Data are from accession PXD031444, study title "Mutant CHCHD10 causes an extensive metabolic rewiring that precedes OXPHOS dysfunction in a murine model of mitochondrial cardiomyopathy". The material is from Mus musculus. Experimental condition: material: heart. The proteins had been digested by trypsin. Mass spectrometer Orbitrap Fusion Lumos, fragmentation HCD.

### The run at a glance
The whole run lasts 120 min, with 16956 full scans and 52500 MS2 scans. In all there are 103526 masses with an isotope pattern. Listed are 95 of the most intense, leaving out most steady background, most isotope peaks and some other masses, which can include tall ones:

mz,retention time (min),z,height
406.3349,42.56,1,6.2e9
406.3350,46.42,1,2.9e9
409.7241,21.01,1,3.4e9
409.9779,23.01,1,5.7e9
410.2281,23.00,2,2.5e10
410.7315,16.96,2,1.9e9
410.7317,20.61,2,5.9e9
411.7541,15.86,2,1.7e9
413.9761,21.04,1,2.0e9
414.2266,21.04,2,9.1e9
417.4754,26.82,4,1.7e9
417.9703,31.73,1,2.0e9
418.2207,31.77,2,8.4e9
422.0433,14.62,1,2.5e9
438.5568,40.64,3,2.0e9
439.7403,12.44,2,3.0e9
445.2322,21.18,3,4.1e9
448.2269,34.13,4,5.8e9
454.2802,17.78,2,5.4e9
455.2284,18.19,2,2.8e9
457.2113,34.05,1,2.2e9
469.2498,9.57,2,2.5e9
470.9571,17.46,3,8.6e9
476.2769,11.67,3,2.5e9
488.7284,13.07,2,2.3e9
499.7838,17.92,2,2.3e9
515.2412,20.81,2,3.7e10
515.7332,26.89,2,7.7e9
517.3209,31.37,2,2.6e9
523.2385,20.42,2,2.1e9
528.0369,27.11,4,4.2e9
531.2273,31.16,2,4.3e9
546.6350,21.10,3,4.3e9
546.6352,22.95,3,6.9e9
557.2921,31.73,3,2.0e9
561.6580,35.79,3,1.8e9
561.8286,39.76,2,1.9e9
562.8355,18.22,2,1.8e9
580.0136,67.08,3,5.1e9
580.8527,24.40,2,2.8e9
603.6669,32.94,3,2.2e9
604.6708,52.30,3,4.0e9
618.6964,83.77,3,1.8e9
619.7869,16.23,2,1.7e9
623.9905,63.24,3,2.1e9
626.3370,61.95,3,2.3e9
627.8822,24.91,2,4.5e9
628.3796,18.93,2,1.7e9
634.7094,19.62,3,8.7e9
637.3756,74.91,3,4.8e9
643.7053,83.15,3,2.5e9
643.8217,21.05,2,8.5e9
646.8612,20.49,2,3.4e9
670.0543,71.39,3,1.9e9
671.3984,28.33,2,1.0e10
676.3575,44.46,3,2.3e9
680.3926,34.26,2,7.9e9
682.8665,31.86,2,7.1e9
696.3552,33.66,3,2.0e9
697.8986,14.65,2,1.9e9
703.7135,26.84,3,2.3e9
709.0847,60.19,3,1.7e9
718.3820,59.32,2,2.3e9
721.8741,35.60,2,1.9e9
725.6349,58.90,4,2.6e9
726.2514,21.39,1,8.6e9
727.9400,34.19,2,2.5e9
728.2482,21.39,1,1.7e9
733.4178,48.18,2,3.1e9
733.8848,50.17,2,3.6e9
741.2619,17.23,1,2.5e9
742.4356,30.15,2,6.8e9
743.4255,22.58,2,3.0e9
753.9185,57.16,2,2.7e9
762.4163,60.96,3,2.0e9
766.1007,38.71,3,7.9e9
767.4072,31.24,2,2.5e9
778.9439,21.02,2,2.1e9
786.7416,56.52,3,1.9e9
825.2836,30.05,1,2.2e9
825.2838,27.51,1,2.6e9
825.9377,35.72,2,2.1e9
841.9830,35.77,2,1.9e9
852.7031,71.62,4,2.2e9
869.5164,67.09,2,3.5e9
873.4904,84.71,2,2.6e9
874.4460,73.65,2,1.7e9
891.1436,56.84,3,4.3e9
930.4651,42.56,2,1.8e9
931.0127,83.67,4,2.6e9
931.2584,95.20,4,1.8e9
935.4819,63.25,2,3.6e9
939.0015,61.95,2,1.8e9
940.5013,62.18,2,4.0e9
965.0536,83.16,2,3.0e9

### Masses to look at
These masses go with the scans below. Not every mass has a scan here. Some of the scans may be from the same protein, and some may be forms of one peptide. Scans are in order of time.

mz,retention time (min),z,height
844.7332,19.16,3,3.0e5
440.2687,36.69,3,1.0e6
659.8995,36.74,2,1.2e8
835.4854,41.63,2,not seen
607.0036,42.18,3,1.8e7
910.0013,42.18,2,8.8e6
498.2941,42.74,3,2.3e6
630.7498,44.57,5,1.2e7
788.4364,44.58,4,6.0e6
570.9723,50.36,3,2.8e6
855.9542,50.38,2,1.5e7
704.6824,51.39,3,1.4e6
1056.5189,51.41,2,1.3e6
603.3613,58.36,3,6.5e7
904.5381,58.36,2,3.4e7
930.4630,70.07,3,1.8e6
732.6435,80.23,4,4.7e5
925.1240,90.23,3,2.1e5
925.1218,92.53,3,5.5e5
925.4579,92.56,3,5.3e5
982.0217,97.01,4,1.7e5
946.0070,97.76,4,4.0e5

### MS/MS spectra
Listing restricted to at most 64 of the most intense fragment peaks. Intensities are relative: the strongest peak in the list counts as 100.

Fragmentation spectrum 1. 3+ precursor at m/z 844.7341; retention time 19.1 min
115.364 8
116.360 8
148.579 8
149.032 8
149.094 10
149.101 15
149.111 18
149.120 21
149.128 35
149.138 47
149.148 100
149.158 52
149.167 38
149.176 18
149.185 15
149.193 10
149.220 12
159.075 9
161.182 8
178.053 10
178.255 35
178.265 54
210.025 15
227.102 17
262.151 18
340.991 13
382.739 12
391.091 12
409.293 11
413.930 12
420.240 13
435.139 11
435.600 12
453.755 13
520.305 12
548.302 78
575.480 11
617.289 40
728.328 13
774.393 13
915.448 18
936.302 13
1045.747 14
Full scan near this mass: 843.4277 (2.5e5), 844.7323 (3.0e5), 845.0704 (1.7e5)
Ions assigned: y2 +SR (262.151); y5 +PEE (617.289); y8 +AVQ (915.448); b1 +[TMTpro]-D (420.240); b3 +GA (548.302); b5 +PE (774.393); y6-NH3 (728.328); a3 (520.305)
Assignment: [TMTpro]-DGAPEGQDAENTQAVQPEESR
How sure: 90%
Not ruled out: none found
Protein: ATP-binding cassette sub-family C member 4 (Abcc4, E9Q236)

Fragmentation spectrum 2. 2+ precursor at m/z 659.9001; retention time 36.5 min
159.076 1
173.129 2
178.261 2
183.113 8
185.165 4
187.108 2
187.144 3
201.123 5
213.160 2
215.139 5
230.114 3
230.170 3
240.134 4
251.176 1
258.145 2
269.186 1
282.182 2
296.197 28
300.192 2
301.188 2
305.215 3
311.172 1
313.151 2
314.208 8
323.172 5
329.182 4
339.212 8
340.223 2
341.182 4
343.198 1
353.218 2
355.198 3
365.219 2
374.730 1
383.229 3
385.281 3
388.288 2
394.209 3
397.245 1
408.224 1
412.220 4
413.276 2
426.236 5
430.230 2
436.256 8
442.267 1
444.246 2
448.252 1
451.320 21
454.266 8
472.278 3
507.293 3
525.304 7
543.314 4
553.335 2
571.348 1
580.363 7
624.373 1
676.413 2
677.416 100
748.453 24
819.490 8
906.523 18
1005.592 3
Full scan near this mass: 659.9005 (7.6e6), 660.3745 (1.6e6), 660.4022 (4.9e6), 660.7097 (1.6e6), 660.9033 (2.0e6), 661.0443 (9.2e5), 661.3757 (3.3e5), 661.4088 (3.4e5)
Ions assigned: y1 +K[TMTpro] (451.320); y2 +E (580.363); y3 +P (677.416); y4 +A (748.453); y5 +A (819.490); y6 +S (906.523); y7 +V (1005.592); b2 +VT (201.123); b3 +L (314.208); b4 +V (413.276); b6 +SA (571.348); b2-H2O (183.113); b3-H2O (296.197); b6-H2O (553.335); b7-H2O (624.373); a2 (173.129); a4 (385.281); SA internal (159.076); LV-CO internal (185.165); VS internal (187.108); TL-CO internal (187.144); LV internal (213.160); TL internal (215.139); SAA internal (230.114); AAP internal (240.134); VSA internal (258.145); LVS-H2O internal (282.182); LVS internal (300.192); VSAA internal (329.182); intact tag (305.215)
Assignment: VTLVSAAPEK[TMTpro]
How sure: 99%
Not ruled out: none found
Protein: Acyl-coenzyme A thioesterase 13 (Acot13, Q9CQR4)

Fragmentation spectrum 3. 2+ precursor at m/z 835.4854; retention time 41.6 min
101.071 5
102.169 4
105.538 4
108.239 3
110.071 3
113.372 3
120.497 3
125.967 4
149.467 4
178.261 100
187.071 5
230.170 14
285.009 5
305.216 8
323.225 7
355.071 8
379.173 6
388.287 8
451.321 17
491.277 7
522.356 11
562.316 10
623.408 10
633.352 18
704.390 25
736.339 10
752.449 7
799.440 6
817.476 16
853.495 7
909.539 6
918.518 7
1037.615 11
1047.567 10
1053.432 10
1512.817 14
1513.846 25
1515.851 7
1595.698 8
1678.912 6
Ions assigned: y1 +K[TMTpro] (451.321); y2 +A (522.356); y3 +T (623.408); y4 +E (752.449); y5 +T (853.495); y7 +AL (1037.615); b2 +[TMTpro]-GE (491.277); b3 +A (562.316); b4 +A (633.352); b5 +A (704.390); b6 +L (817.476); b7 +T (918.518); b8 +E (1047.567); intact tag (305.216)
Assignment: [TMTpro]-GEAAALTETAK[TMTpro]
How sure: 99%
Not ruled out: none found
Protein: ATP-binding cassette sub-family C member 4 (Abcc4, E9Q236)

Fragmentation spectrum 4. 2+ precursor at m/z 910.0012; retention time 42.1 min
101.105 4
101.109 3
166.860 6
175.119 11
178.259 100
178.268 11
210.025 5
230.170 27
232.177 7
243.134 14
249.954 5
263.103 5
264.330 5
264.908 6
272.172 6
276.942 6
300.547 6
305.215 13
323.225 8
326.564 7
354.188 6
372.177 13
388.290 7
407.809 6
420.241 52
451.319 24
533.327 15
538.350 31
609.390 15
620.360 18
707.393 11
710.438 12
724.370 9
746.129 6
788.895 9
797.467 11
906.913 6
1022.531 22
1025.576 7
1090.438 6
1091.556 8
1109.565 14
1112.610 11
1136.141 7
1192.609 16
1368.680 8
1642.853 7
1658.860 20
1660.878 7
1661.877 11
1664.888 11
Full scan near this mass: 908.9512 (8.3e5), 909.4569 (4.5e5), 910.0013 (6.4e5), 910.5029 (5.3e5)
Ions assigned: y1 +K[TMTpro] (451.319); y2 +S (538.350); y3 +A (609.390); y4 +T (710.438); y5 +S (797.467); y7 +DL (1025.576); y8 +S (1112.610); b1 +[TMTpro]-D (420.241); b2 +L (533.327); b3 +S (620.360); b4 +S (707.393); b7 +SDL (1022.531); b8 +S (1109.565); b11 +TAS (1368.680); b8-H2O (1091.556); b9-H2O (1192.609); intact tag (305.215)
Assignment: [TMTpro]-DLSSSDLSTASK[TMTpro]
How sure: 99%
Not ruled out: none found
Protein: Pregnancy zone protein (Pzp, Q61838)

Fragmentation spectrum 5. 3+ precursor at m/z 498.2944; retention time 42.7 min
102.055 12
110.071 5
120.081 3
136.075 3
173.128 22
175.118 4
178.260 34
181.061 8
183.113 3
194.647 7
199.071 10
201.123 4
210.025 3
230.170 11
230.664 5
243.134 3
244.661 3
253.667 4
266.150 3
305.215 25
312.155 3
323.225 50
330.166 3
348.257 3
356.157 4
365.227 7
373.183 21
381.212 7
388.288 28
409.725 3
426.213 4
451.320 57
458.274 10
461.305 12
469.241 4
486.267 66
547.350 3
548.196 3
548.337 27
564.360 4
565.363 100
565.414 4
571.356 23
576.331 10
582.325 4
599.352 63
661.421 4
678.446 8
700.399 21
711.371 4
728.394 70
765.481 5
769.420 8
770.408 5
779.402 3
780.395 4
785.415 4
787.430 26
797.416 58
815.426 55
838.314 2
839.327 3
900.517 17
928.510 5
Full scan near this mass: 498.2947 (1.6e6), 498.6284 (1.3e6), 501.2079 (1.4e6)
Ions assigned: y1 +K[TMTpro] (451.320); y2 +N (565.363); y3 +L (678.446); y4 +S (765.481); b3 +RSE (373.183); b4 +L (486.267); b5 +L (599.352); b6 +E (728.394); b7 +S (815.426); b8 +L (928.510); y2-H2O (547.350); y2-NH3 (548.337); y3-NH3 (661.421); b3-NH3 (356.157); b4-NH3 (469.241); b5-NH3 (582.325); b6-NH3 (711.371); b7-H2O (797.416); a4 (458.274); a5 (571.356); a6 (700.399); a7 (787.430); a8 (900.517); SL-CO internal (173.128); SL-H2O internal (183.113); SL internal (201.123); EL internal (243.134); SEL-H2O internal (312.155); SEL internal (330.166); Imm-E (102.055); intact tag (305.215)
Assignment: RSELLESLNK[TMTpro]
How sure: 99%
Not ruled out: none found
Protein: Pregnancy zone protein (Pzp, Q61838)

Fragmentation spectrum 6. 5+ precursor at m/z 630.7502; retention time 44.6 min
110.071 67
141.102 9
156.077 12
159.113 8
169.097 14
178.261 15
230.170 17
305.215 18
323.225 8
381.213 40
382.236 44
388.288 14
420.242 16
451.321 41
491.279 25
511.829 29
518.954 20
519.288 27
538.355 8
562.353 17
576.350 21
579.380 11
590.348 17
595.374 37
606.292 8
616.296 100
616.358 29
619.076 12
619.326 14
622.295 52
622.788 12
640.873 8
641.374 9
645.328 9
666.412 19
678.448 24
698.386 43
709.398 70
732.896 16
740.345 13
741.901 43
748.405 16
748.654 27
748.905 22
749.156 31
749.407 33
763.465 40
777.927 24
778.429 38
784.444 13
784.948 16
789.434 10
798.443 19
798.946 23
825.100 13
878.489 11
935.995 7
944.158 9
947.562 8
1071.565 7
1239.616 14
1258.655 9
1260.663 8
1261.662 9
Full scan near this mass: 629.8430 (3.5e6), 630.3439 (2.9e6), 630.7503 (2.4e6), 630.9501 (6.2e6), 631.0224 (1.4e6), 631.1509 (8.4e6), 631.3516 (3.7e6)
Ions assigned: y1 +K[TMTpro] (451.321); y2 +Q (579.380); y3 +V (678.448); y8^2+ (616.358); y9^2+ +W (709.398); y10^2+ +H (777.927); y10^3+ (518.954); b1 +[TMTpro]-D (420.242); b2 +A (491.279); b3 +V (590.348); b4^2+ +K[TMTpro] (511.829); b5^2+ +E (576.350); b6^2+ +E (640.873); b7^2+ +D (698.386); b8^2+ +S (741.901); b9^2+ +L (798.443); b8-H2O^2+ (732.896); b9-H2O^2+ (789.434); a3 (562.353); Imm-H (110.071); intact tag (305.215); y10^3+ isotope (519.288); b6^2+ isotope (641.374); y10^2+ isotope (778.429); b9^2+ isotope (798.946)
Assignment: [TMTpro]-DAVK[TMTpro]EEDSLHWQRPGDVQK[TMTpro]
How sure: 99%
Not ruled out: none found
Protein: Pregnancy zone protein (Pzp, Q61838)

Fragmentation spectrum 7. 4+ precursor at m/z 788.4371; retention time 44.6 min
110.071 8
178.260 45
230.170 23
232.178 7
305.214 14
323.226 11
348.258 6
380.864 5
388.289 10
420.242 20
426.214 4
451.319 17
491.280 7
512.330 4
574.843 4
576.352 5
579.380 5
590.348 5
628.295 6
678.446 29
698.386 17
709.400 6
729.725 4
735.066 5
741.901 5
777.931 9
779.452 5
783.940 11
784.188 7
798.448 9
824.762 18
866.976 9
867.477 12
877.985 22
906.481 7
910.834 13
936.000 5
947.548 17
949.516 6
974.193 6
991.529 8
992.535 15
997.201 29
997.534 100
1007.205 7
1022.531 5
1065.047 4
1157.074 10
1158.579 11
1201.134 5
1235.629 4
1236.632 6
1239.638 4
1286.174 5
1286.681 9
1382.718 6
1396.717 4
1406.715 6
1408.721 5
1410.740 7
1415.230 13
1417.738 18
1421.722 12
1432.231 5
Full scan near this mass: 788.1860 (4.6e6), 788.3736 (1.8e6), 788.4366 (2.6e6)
Ions assigned: y1 +K[TMTpro] (451.319); y2 +Q (579.380); y3 +V (678.446); y6 +PGD (947.548); y9^2+ +WQR (709.400); y10^2+ +H (777.931); y12^2+ +SL (877.985); y18^3+ (910.834); b1 +[TMTpro]-D (420.242); b2 +A (491.280); b3 +V (590.348); b5^2+ +K[TMTpro]E (576.352); b7^2+ +ED (698.386); b8^2+ +S (741.901); b9^2+ +L (798.448); b10^2+ +H (866.976); b13^3+ +WQR (735.066); b16^2+ +PGD (1236.632); b16^3+ (824.762); b17^2+ +V (1286.174); precursor-NH3^4+ (783.940); Imm-H (110.071); intact tag (305.214); precursor-NH3^4+ isotope (784.188); b10^2+ isotope (867.477); b17^2+ isotope (1286.681)
Assignment: [TMTpro]-DAVK[TMTpro]EEDSLHWQRPGDVQK[TMTpro] via the M+1 peak
How sure: 99%
Not ruled out: none found
Protein: Pregnancy zone protein (Pzp, Q61838)

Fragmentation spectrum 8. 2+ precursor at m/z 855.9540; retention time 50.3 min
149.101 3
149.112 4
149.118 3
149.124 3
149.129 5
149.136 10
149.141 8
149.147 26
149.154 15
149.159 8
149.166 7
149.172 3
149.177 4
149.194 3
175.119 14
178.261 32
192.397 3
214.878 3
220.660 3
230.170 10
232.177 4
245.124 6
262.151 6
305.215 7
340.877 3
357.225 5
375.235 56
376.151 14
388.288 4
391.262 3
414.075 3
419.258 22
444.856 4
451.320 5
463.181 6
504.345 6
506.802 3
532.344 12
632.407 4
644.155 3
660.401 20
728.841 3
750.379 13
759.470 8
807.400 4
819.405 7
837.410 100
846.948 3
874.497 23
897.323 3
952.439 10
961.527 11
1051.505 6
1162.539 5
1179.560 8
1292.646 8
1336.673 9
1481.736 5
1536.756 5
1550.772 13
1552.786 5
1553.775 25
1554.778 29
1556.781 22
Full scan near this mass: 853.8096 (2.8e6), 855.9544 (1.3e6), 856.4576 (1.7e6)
Ions assigned: y1 +R (175.119); y2 +S (262.151); y3 +I (375.235); y6 +PYD (750.379); y7 +S (837.410); y8 +D (952.439); y9 +V (1051.505); y10 +Q (1179.560); y11 +I (1292.646); b1 +[TMTpro]-N (419.258); b2 +I (532.344); b3 +Q (660.401); b4 +V (759.470); b5 +D (874.497); b6 +S (961.527); b9 +PYD (1336.673); y2-NH3 (245.124); y3-H2O (357.225); y7-H2O (819.405); y10-NH3 (1162.539); a1 (391.262); a2 (504.345); a3 (632.407); precursor-H2O^2+ (846.948); PYD internal (376.151); DSPY internal (463.181); intact tag (305.215)
Assignment: [TMTpro]-NIQVDSPYDISR
How sure: 99%
Not ruled out: none found
Protein: Dolichyl-diphosphooligosaccharide--protein glycosyltransferase subunit 1 (Rpn1, Q91YQ5)

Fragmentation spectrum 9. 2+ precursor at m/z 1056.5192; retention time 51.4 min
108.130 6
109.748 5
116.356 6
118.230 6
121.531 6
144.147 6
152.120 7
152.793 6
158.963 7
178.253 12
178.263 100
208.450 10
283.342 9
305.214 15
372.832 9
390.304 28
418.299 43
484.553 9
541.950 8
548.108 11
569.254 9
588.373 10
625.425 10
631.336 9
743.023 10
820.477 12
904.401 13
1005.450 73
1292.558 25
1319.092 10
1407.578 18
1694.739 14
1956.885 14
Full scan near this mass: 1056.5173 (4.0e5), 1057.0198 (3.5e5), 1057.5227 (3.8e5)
Ions assigned: y4 (569.254); y7 +ATY (904.401); y8 +T (1005.450); y11 +TAD (1292.558); y12 +D (1407.578); y15 +TSV (1694.739); b1 +[TMTpro]-I (418.299); b5 (820.477); b3-H2O (588.373); a1 (390.304); intact tag (305.214)
Assignment: [TMTpro]-ITSVDTADTATYYC[Carbamidomethyl]AR
How sure: 90%
Not ruled out: none found
Protein: Immunoglobulin heavy variable V8-12 (Ighv8-12, A0A0G2JDE1)

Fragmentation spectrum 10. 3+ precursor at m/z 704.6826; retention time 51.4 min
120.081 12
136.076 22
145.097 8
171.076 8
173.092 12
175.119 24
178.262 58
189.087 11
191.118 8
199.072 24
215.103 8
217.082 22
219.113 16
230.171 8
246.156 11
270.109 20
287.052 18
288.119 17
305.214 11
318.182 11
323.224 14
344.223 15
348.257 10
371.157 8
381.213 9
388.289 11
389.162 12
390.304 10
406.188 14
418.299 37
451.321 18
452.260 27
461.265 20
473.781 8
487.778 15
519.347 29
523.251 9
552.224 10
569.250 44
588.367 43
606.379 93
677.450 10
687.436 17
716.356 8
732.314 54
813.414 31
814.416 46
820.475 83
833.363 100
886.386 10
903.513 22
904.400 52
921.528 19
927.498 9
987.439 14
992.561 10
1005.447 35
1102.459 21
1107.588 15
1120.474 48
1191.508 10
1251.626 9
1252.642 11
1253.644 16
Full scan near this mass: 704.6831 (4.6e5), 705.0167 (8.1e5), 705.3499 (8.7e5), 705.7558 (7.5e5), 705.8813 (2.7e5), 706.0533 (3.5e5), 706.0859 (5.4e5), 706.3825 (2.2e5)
The same neutral mass as scan 9, in a different charge state and at about the same time. The peaks in common include scan 9's b1, b5, y4, y7 and y8.
Ions assigned: y1 +R (175.119); y2 +A (246.156); y3 +C[Carbamidomethyl] (406.188); y4 +Y (569.250); y5 +Y (732.314); y6 +T (833.363); y7 +A (904.400); y8 +T (1005.447); y9 +D (1120.474); y10 +A (1191.508); b1 +[TMTpro]-I (418.299); b2 +T (519.347); b3 +S (606.379); b5 +VD (820.475); b6 +T (921.528); b7 +A (992.561); b8 +D (1107.588); y3-NH3 (389.162); y4-NH3 (552.224); y7-H2O (886.386); y8-H2O (987.439); y9-H2O (1102.459); b3-H2O (588.367); b4-H2O (687.436); b6-H2O (903.513); a1 (390.304); TA-CO internal (145.097); TS-H2O internal (171.076); TA internal (173.092); TS internal (189.087); DT-H2O internal (199.072); VD internal (215.103); DT internal (217.082); DTA-H2O internal (270.109); DTA internal (288.119); Imm-Y (136.076); intact tag (305.214)
Assignment: [TMTpro]-ITSVDTADTATYYC[Carbamidomethyl]AR
How sure: 99%
Not ruled out: none found
Protein: Immunoglobulin heavy variable V8-12 (Ighv8-12, A0A0G2JDE1)

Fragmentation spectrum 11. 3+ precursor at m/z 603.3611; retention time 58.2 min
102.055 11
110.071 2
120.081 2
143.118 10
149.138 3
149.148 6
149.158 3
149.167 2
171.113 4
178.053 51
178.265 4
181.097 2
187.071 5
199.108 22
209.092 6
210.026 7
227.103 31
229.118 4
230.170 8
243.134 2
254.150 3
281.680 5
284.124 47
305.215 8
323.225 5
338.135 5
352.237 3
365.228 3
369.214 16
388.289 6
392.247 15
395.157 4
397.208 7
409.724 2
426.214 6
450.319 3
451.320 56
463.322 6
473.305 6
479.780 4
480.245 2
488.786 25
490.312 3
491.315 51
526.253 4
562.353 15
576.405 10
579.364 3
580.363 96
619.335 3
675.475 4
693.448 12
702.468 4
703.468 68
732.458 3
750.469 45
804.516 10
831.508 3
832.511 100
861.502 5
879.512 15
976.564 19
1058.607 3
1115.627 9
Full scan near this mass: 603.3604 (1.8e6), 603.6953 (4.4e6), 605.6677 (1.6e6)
Ions assigned: y1 +K[TMTpro] (451.320); y2 +E (580.363); y3 +I (693.448); y4 +G (750.469); y5 +E (879.512); y6 +P (976.564); y6^2+ (488.786); b1 +[TMTpro]-S (392.247); b2 +V (491.315); b4 +IV (703.468); b5 +E (832.511); b7 +PE (1058.607); b8 +G (1115.627); y2-H2O (562.353); y2-H2O^2+ (281.680); y4-H2O (732.458); y5-H2O (861.502); y6-H2O^2+ (479.780); b2-H2O (473.305); a2 (463.322); a3 (576.405); a4 (675.475); a5 (804.516); GI-CO internal (143.118); GI internal (171.113); EG internal (187.071); EP-CO internal (199.108); EP-H2O internal (209.092); EP internal (227.103); VE internal (229.118); IE internal (243.134); PEG internal (284.124); PEGI internal (397.208); PEGIE internal (526.253); Imm-E (102.055); intact tag (305.215)
Assignment: [TMTpro]-SVIVEPEGIEK[TMTpro]
How sure: 99%
Not ruled out: none found
Protein: Pregnancy zone protein (Pzp, Q61838)

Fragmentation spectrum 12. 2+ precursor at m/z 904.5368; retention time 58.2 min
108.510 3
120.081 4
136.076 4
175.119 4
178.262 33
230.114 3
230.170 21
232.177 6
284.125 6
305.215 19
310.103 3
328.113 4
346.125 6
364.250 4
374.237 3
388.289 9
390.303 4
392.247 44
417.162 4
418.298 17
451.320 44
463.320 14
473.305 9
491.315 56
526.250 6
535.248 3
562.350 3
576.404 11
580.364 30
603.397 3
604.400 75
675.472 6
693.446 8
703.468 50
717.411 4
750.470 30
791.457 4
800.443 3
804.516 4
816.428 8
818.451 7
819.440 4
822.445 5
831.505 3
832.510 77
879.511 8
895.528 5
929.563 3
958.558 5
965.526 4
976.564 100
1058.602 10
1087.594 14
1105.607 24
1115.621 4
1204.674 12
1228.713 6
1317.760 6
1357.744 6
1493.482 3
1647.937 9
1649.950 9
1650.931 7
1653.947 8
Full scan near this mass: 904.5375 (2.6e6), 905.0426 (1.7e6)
The same neutral mass as scan 11, in a different charge state and at about the same time. Recurring here: scan 11's b7, b8, y1, y2, y3, y4, y5 and y6.
Ions assigned: y1 +K[TMTpro] (451.320); y2 +E (580.364); y3 +I (693.446); y4 +G (750.470); y5 +E (879.511); y6 +P (976.564); y7 +E (1105.607); y8 +V (1204.674); y9 +I (1317.760); b1 +[TMTpro]-S (392.247); b2 +V (491.315); b3 +I (604.400); b4 +V (703.468); b5 +E (832.510); b6 +P (929.563); b7 +E (1058.602); b8 +G (1115.621); b9 +I (1228.713); b10 +E (1357.744); y2-H2O (562.350); y6-H2O (958.558); y7-H2O (1087.594); b2-H2O (473.305); a1 (364.250); a2 (463.320); a3 (576.404); a4 (675.472); a5 (804.516); precursor-H2O^2+ (895.528); PEG internal (284.125); PEGIE internal (526.250); intact tag (305.215)
Assignment: [TMTpro]-SVIVEPEGIEK[TMTpro]
How sure: 99%
Not ruled out: none found
Protein: Pregnancy zone protein (Pzp, Q61838)

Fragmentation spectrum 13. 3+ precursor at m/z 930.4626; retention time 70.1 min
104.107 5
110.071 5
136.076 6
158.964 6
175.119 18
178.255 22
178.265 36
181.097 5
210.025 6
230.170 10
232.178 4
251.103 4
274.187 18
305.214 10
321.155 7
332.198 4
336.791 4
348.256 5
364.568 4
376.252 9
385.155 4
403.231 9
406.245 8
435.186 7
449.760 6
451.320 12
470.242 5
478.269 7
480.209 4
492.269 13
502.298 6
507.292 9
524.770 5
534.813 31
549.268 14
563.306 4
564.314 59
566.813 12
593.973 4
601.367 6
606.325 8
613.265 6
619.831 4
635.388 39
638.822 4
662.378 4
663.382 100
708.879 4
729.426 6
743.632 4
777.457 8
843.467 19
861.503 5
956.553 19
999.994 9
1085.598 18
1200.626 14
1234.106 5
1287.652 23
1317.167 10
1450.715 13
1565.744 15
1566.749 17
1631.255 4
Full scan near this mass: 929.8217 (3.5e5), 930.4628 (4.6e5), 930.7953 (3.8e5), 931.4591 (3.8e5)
Ions assigned: y1 +R (175.119); y2 +V (274.187); y3 +E (403.231); y4 +V (502.298); y5 +V (601.367); y6 +Q (729.426); y7 +N (843.467); y8 +I (956.553); y9 +E (1085.598); y10 +D (1200.626); y11 +S (1287.652); y12 +Y (1450.715); y13 +D (1565.744); b1 +[TMTpro]-A (376.252); b2 +M (507.292); b3 +G (564.314); b4 +V (663.382); a1 (348.256); a4 (635.388); YS internal (251.103); Imm-Y (136.076); intact tag (305.214); y13 isotope (1566.749)
Assignment: [TMTpro]-AMGVPM[Oxidation]M[Oxidation]GLDYSDEINQVVEVR
How sure: 90%
Not ruled out: none found
Protein: Pregnancy zone protein (Pzp, Q61838)

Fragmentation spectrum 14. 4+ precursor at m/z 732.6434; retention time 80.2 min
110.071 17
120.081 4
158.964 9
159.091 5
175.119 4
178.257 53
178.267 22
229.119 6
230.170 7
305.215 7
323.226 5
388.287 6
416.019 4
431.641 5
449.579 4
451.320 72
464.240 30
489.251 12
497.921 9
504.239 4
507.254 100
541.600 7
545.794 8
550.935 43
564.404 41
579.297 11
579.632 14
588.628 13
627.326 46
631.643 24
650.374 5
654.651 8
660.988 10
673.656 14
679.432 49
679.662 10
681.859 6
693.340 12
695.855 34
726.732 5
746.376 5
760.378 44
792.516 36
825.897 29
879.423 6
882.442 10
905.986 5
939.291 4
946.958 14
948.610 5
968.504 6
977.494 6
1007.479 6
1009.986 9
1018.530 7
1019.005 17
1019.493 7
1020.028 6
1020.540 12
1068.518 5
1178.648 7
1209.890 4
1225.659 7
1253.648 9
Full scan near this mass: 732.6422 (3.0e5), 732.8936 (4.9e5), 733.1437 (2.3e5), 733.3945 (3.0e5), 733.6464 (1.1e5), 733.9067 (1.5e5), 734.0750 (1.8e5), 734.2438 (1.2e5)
Ions assigned: nothing assigned
Assignment: none found

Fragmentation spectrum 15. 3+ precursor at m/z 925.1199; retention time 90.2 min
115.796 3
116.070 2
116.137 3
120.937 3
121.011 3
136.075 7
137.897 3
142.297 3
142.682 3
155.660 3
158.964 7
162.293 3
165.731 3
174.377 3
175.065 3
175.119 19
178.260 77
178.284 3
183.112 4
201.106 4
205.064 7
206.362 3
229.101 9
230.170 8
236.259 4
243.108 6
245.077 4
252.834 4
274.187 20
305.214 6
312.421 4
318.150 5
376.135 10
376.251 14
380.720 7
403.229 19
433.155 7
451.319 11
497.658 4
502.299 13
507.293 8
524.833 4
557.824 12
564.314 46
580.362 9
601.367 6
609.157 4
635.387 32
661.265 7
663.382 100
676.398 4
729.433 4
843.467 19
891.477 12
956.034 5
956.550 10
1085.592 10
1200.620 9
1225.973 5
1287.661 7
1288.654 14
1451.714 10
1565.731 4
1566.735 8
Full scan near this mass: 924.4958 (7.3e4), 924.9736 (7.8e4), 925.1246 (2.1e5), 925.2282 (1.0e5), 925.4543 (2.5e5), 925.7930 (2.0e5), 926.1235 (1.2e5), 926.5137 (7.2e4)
Against scan 13, this peptide measures about 16.03 Da lighter. The peaks in common include that scan's y5, y6, y7, y8, y9, y10, y11 and y13.
Ions assigned: y1 +R (175.119); y2 +V (274.187); y3 +E (403.229); y4 +V (502.299); y5 +V (601.367); y6 +Q (729.433); y7 +N (843.467); y8 +I (956.550); y9 +E (1085.592); y10 +D (1200.620); y11 +S (1287.661); y13 +DY (1565.731); b1 +[TMTpro]-A (376.251); b2 +M (507.293); b3 +G (564.314); b4 +V (663.382); b6 +PM (891.477); a4 (635.387); PM-CO internal (201.106); M[Oxidation]G internal (205.064); PM internal (229.101); NQ internal (243.108); DE internal (245.077); M[Oxidation]GL internal (318.150); PMM[Oxidation] internal (376.135); PMM[Oxidation]G internal (433.155); PMM[Oxidation]GLD internal (661.265); Imm-Y (136.075); intact tag (305.214); y13 isotope (1566.735)
Assignment: [TMTpro]-AMGVPMM[Oxidation]GLDYSDEINQVVEVR
How sure: 95%
Not ruled out: none found
Protein: Pregnancy zone protein (Pzp, Q61838)

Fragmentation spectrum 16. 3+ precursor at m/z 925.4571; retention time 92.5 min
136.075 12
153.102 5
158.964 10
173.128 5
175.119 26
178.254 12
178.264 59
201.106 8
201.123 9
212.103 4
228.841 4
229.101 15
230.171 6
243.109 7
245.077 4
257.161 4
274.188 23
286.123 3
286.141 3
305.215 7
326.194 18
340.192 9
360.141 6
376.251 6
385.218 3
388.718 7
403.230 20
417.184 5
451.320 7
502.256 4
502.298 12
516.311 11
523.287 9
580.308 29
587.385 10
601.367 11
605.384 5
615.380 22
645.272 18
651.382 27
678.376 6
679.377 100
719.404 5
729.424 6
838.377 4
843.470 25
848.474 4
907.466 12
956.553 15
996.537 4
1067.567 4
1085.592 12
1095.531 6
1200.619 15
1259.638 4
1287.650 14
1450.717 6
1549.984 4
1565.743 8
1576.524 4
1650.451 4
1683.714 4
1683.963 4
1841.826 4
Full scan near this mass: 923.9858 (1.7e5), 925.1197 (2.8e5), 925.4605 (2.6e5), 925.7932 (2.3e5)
Ions assigned: y1 +R (175.119); y2 +V (274.188); y3 +E (403.230); y4 +V (502.298); y5 +V (601.367); y6 +Q (729.424); y7 +N (843.470); y8 +I (956.553); y9 +E (1085.592); y10 +D (1200.619); y11 +S (1287.650); y12 +Y (1450.717); y13 +D (1565.743); b1 +[TMTpro]-A (376.251); b2 +M[Oxidation] (523.287); b3 +G (580.308); b4 +V (679.377); b6 +PM (907.466); b8 +MG (1095.531); y2-NH3 (257.161); y3-H2O (385.218); b3-CH4SO (516.311); b4-CH4SO (615.380); b10-CH4SO (1259.638); a4 (651.382); PM-CO internal (201.106); PM internal (229.101); NQ internal (243.109); DE internal (245.077); GLD internal (286.141); PMM internal (360.141); PMMGLD internal (645.272); Imm-Y (136.075); intact tag (305.215)
Assignment: [TMTpro]-AM[Oxidation]GVPMMGLDYSDEINQVVEVR via the M+1 peak
How sure: 99%
Not ruled out: none found
Protein: Pregnancy zone protein (Pzp, Q61838)

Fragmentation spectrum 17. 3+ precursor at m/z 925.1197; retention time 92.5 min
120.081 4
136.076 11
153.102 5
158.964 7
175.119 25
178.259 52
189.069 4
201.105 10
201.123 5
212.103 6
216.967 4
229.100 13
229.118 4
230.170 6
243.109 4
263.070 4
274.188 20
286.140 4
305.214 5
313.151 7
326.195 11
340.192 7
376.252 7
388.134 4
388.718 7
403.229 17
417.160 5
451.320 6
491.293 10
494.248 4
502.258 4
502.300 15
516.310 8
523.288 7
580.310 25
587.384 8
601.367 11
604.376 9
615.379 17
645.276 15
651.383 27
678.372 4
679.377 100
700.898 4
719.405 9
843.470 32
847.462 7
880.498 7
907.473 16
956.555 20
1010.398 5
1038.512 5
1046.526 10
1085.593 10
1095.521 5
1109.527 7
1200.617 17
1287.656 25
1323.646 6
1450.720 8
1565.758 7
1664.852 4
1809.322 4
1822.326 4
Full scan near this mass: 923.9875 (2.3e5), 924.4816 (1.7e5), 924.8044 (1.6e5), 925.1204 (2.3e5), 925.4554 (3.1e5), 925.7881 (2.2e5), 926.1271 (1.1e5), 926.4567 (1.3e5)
Same precursor as scan 15, but 2 min later. A modification may sit on another residue here, which would move the fragments between the two sites. Recurring here: scan 15's y4, y5, y7, y8, y9, y10, y11 and y13.
Ions assigned: y1 +R (175.119); y2 +V (274.188); y3 +E (403.229); y4 +V (502.300); y5 +V (601.367); y7 +NQ (843.470); y8 +I (956.555); y9 +E (1085.593); y10 +D (1200.617); y11 +S (1287.656); y12 +Y (1450.720); y13 +D (1565.758); b1 +[TMTpro]-A (376.252); b2 +M[Oxidation] (523.288); b3 +G (580.310); b4 +V (679.377); b6 +PM (907.473); b7 +M (1038.512); b10 +GLD (1323.646); b3-CH4SO (516.310); b4-CH4SO (615.379); a4 (651.383); MG internal (189.069); PM-CO internal (201.105); LD-CO internal (201.123); PM internal (229.100); LD internal (229.118); NQ internal (243.109); GLD internal (286.140); PMMG internal (417.160); PMMGLD internal (645.276); Imm-Y (136.076); intact tag (305.214)
Assignment: [TMTpro]-AM[Oxidation]GVPMMGLDYSDEINQVVEVR
How sure: 99%
Not ruled out: none found
Protein: Pregnancy zone protein (Pzp, Q61838)
Further peaks fit a co-eluting peptide: [TMTpro]-WLDQM[Oxidation]DIPNTLEDLEVVQHR, 3+, precursor 924.47. Ions: b2 (604.376); b3 (719.405); b4 (847.462); y7 (880.498); b6 (1109.527)

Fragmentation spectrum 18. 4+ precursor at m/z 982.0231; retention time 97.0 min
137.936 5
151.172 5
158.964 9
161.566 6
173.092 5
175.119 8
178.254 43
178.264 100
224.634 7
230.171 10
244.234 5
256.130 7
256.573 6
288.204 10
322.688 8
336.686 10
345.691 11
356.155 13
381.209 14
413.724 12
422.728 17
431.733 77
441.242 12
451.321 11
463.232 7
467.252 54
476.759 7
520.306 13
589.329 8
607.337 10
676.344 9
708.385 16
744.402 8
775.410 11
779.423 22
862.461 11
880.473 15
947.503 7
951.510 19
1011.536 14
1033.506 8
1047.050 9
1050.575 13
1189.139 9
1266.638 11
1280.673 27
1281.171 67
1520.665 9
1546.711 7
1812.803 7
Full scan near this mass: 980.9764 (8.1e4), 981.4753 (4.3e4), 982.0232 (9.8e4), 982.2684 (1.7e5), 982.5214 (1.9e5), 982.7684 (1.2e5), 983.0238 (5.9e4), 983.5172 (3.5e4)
Ions assigned: y1 +R (175.119); y2 +L (288.204); y5 +MQE (676.344); y6 +V (775.410); y8 +EE (1033.506); y22^2+ (1280.673); b3 +[TMTpro]-SGA (520.306); b4 +S (607.337); b5 +T (708.385); b6 +A (779.423); b7 +T (880.473); b8 +A (951.510); b9 +V (1050.575); b11 +TD (1266.638); b4-H2O (589.329); b7-H2O (862.461); PSGN internal (356.155); y22^2+ isotope (1281.171)
Assignment: [TMTpro]-SGASTATAVTDVPSGNLAGAGEAGK[TMTpro]LEEVMQELR
How sure: 90%
Not ruled out: none found
Protein: Coronin-1B (Coro1b, Q9WUM3)

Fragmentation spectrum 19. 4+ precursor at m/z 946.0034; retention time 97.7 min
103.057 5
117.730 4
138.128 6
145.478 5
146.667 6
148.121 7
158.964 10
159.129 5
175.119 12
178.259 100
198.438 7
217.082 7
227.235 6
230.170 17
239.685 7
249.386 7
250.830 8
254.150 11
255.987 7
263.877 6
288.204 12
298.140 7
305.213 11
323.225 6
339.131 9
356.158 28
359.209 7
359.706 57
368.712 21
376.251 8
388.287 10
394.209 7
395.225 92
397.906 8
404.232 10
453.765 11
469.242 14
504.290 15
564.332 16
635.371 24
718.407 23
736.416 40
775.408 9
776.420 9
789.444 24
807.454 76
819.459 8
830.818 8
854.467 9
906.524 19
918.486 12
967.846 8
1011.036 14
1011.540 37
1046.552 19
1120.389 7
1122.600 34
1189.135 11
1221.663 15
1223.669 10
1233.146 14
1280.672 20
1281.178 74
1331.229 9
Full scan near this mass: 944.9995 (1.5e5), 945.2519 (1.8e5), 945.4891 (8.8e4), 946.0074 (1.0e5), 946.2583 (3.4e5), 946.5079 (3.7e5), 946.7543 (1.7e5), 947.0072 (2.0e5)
Against scan 18, the neutral mass is about 144.08 Da lighter. Shared peaks include that scan's y1, y2, y6 and y22^2+.
Ions assigned: y1 +R (175.119); y2 +L (288.204); y6 (775.408); y13^2+ (918.486); y16^2+ +GAG (1011.036); y17^2+ +A (1046.552); y22^2+ (1280.672); b1 +[TMTpro]-A (376.251); b3 +ST (564.332); b4 +A (635.371); b5 +T (736.416); b6 +A (807.454); b7 +V (906.524); b9 +TD (1122.600); b10 +V (1221.663); b5-H2O (718.407); b6-H2O (789.444); PSGN internal (356.158); PSGNL internal (469.242); intact tag (305.213)
Assignment: [TMTpro]-ASTATAVTDVPSGNLAGAGEAGK[TMTpro]LEEVMQELR
How sure: 90%
Not ruled out: none found
Protein: Coronin-1B (Coro1b, Q9WUM3)

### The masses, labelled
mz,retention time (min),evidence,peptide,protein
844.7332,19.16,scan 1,[TMTpro]-DGAPEGQDAENTQAVQPEESR,Abcc4
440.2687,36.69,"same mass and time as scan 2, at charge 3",VTLVSAAPEK[TMTpro],Acot13
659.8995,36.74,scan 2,VTLVSAAPEK[TMTpro],Acot13
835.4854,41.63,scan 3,[TMTpro]-GEAAALTETAK[TMTpro],Abcc4
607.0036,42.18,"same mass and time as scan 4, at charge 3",[TMTpro]-DLSSSDLSTASK[TMTpro],Pzp
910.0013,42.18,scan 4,[TMTpro]-DLSSSDLSTASK[TMTpro],Pzp
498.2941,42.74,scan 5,RSELLESLNK[TMTpro],Pzp
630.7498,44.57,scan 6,[TMTpro]-DAVK[TMTpro]EEDSLHWQRPGDVQK[TMTpro],Pzp
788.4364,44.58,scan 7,[TMTpro]-DAVK[TMTpro]EEDSLHWQRPGDVQK[TMTpro] via the M+1 peak,Pzp
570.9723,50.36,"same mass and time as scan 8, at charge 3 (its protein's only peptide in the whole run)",[TMTpro]-NIQVDSPYDISR,Rpn1 (rests on one peptide)
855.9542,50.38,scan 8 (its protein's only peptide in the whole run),[TMTpro]-NIQVDSPYDISR,Rpn1 (rests on one peptide)
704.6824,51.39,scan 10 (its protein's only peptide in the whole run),[TMTpro]-ITSVDTADTATYYC[Carbamidomethyl]AR,Ighv8-12 (rests on one peptide)
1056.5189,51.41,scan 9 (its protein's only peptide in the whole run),[TMTpro]-ITSVDTADTATYYC[Carbamidomethyl]AR,Ighv8-12 (rests on one peptide)
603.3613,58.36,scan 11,[TMTpro]-SVIVEPEGIEK[TMTpro],Pzp
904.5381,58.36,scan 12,[TMTpro]-SVIVEPEGIEK[TMTpro],Pzp
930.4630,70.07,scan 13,[TMTpro]-AMGVPM[Oxidation]M[Oxidation]GLDYSDEINQVVEVR,Pzp
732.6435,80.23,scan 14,unknown,-
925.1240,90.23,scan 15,[TMTpro]-AMGVPMM[Oxidation]GLDYSDEINQVVEVR,Pzp
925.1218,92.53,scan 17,[TMTpro]-AM[Oxidation]GVPMMGLDYSDEINQVVEVR,Pzp
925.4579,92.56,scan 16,[TMTpro]-AM[Oxidation]GVPMMGLDYSDEINQVVEVR via the M+1 peak,Pzp
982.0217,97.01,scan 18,[TMTpro]-SGASTATAVTDVPSGNLAGAGEAGK[TMTpro]LEEVMQELR,Coro1b
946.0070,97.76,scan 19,[TMTpro]-ASTATAVTDVPSGNLAGAGEAGK[TMTpro]LEEVMQELR,Coro1b

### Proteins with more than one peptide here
- Scans 1 and 3: 2 peptides of ATP-binding cassette sub-family C member 4 (Abcc4, E9Q236). These scans cover residues 671-691 and 1279-1289 of its 1325 residues.
- Scans 4, 5, 6, 7, 11, 12, 13, 15, 16 and 17: 5 peptides of Pregnancy zone protein (Pzp, Q61838). These scans cover residues 719-740, 914-924, 1175-1203 and 1240-1251 of its 1495 residues.
- Scans 18 and 19: 2 peptides of Coronin-1B (Coro1b, Q9WUM3). These scans cover residues 423-456 of its 484 residues.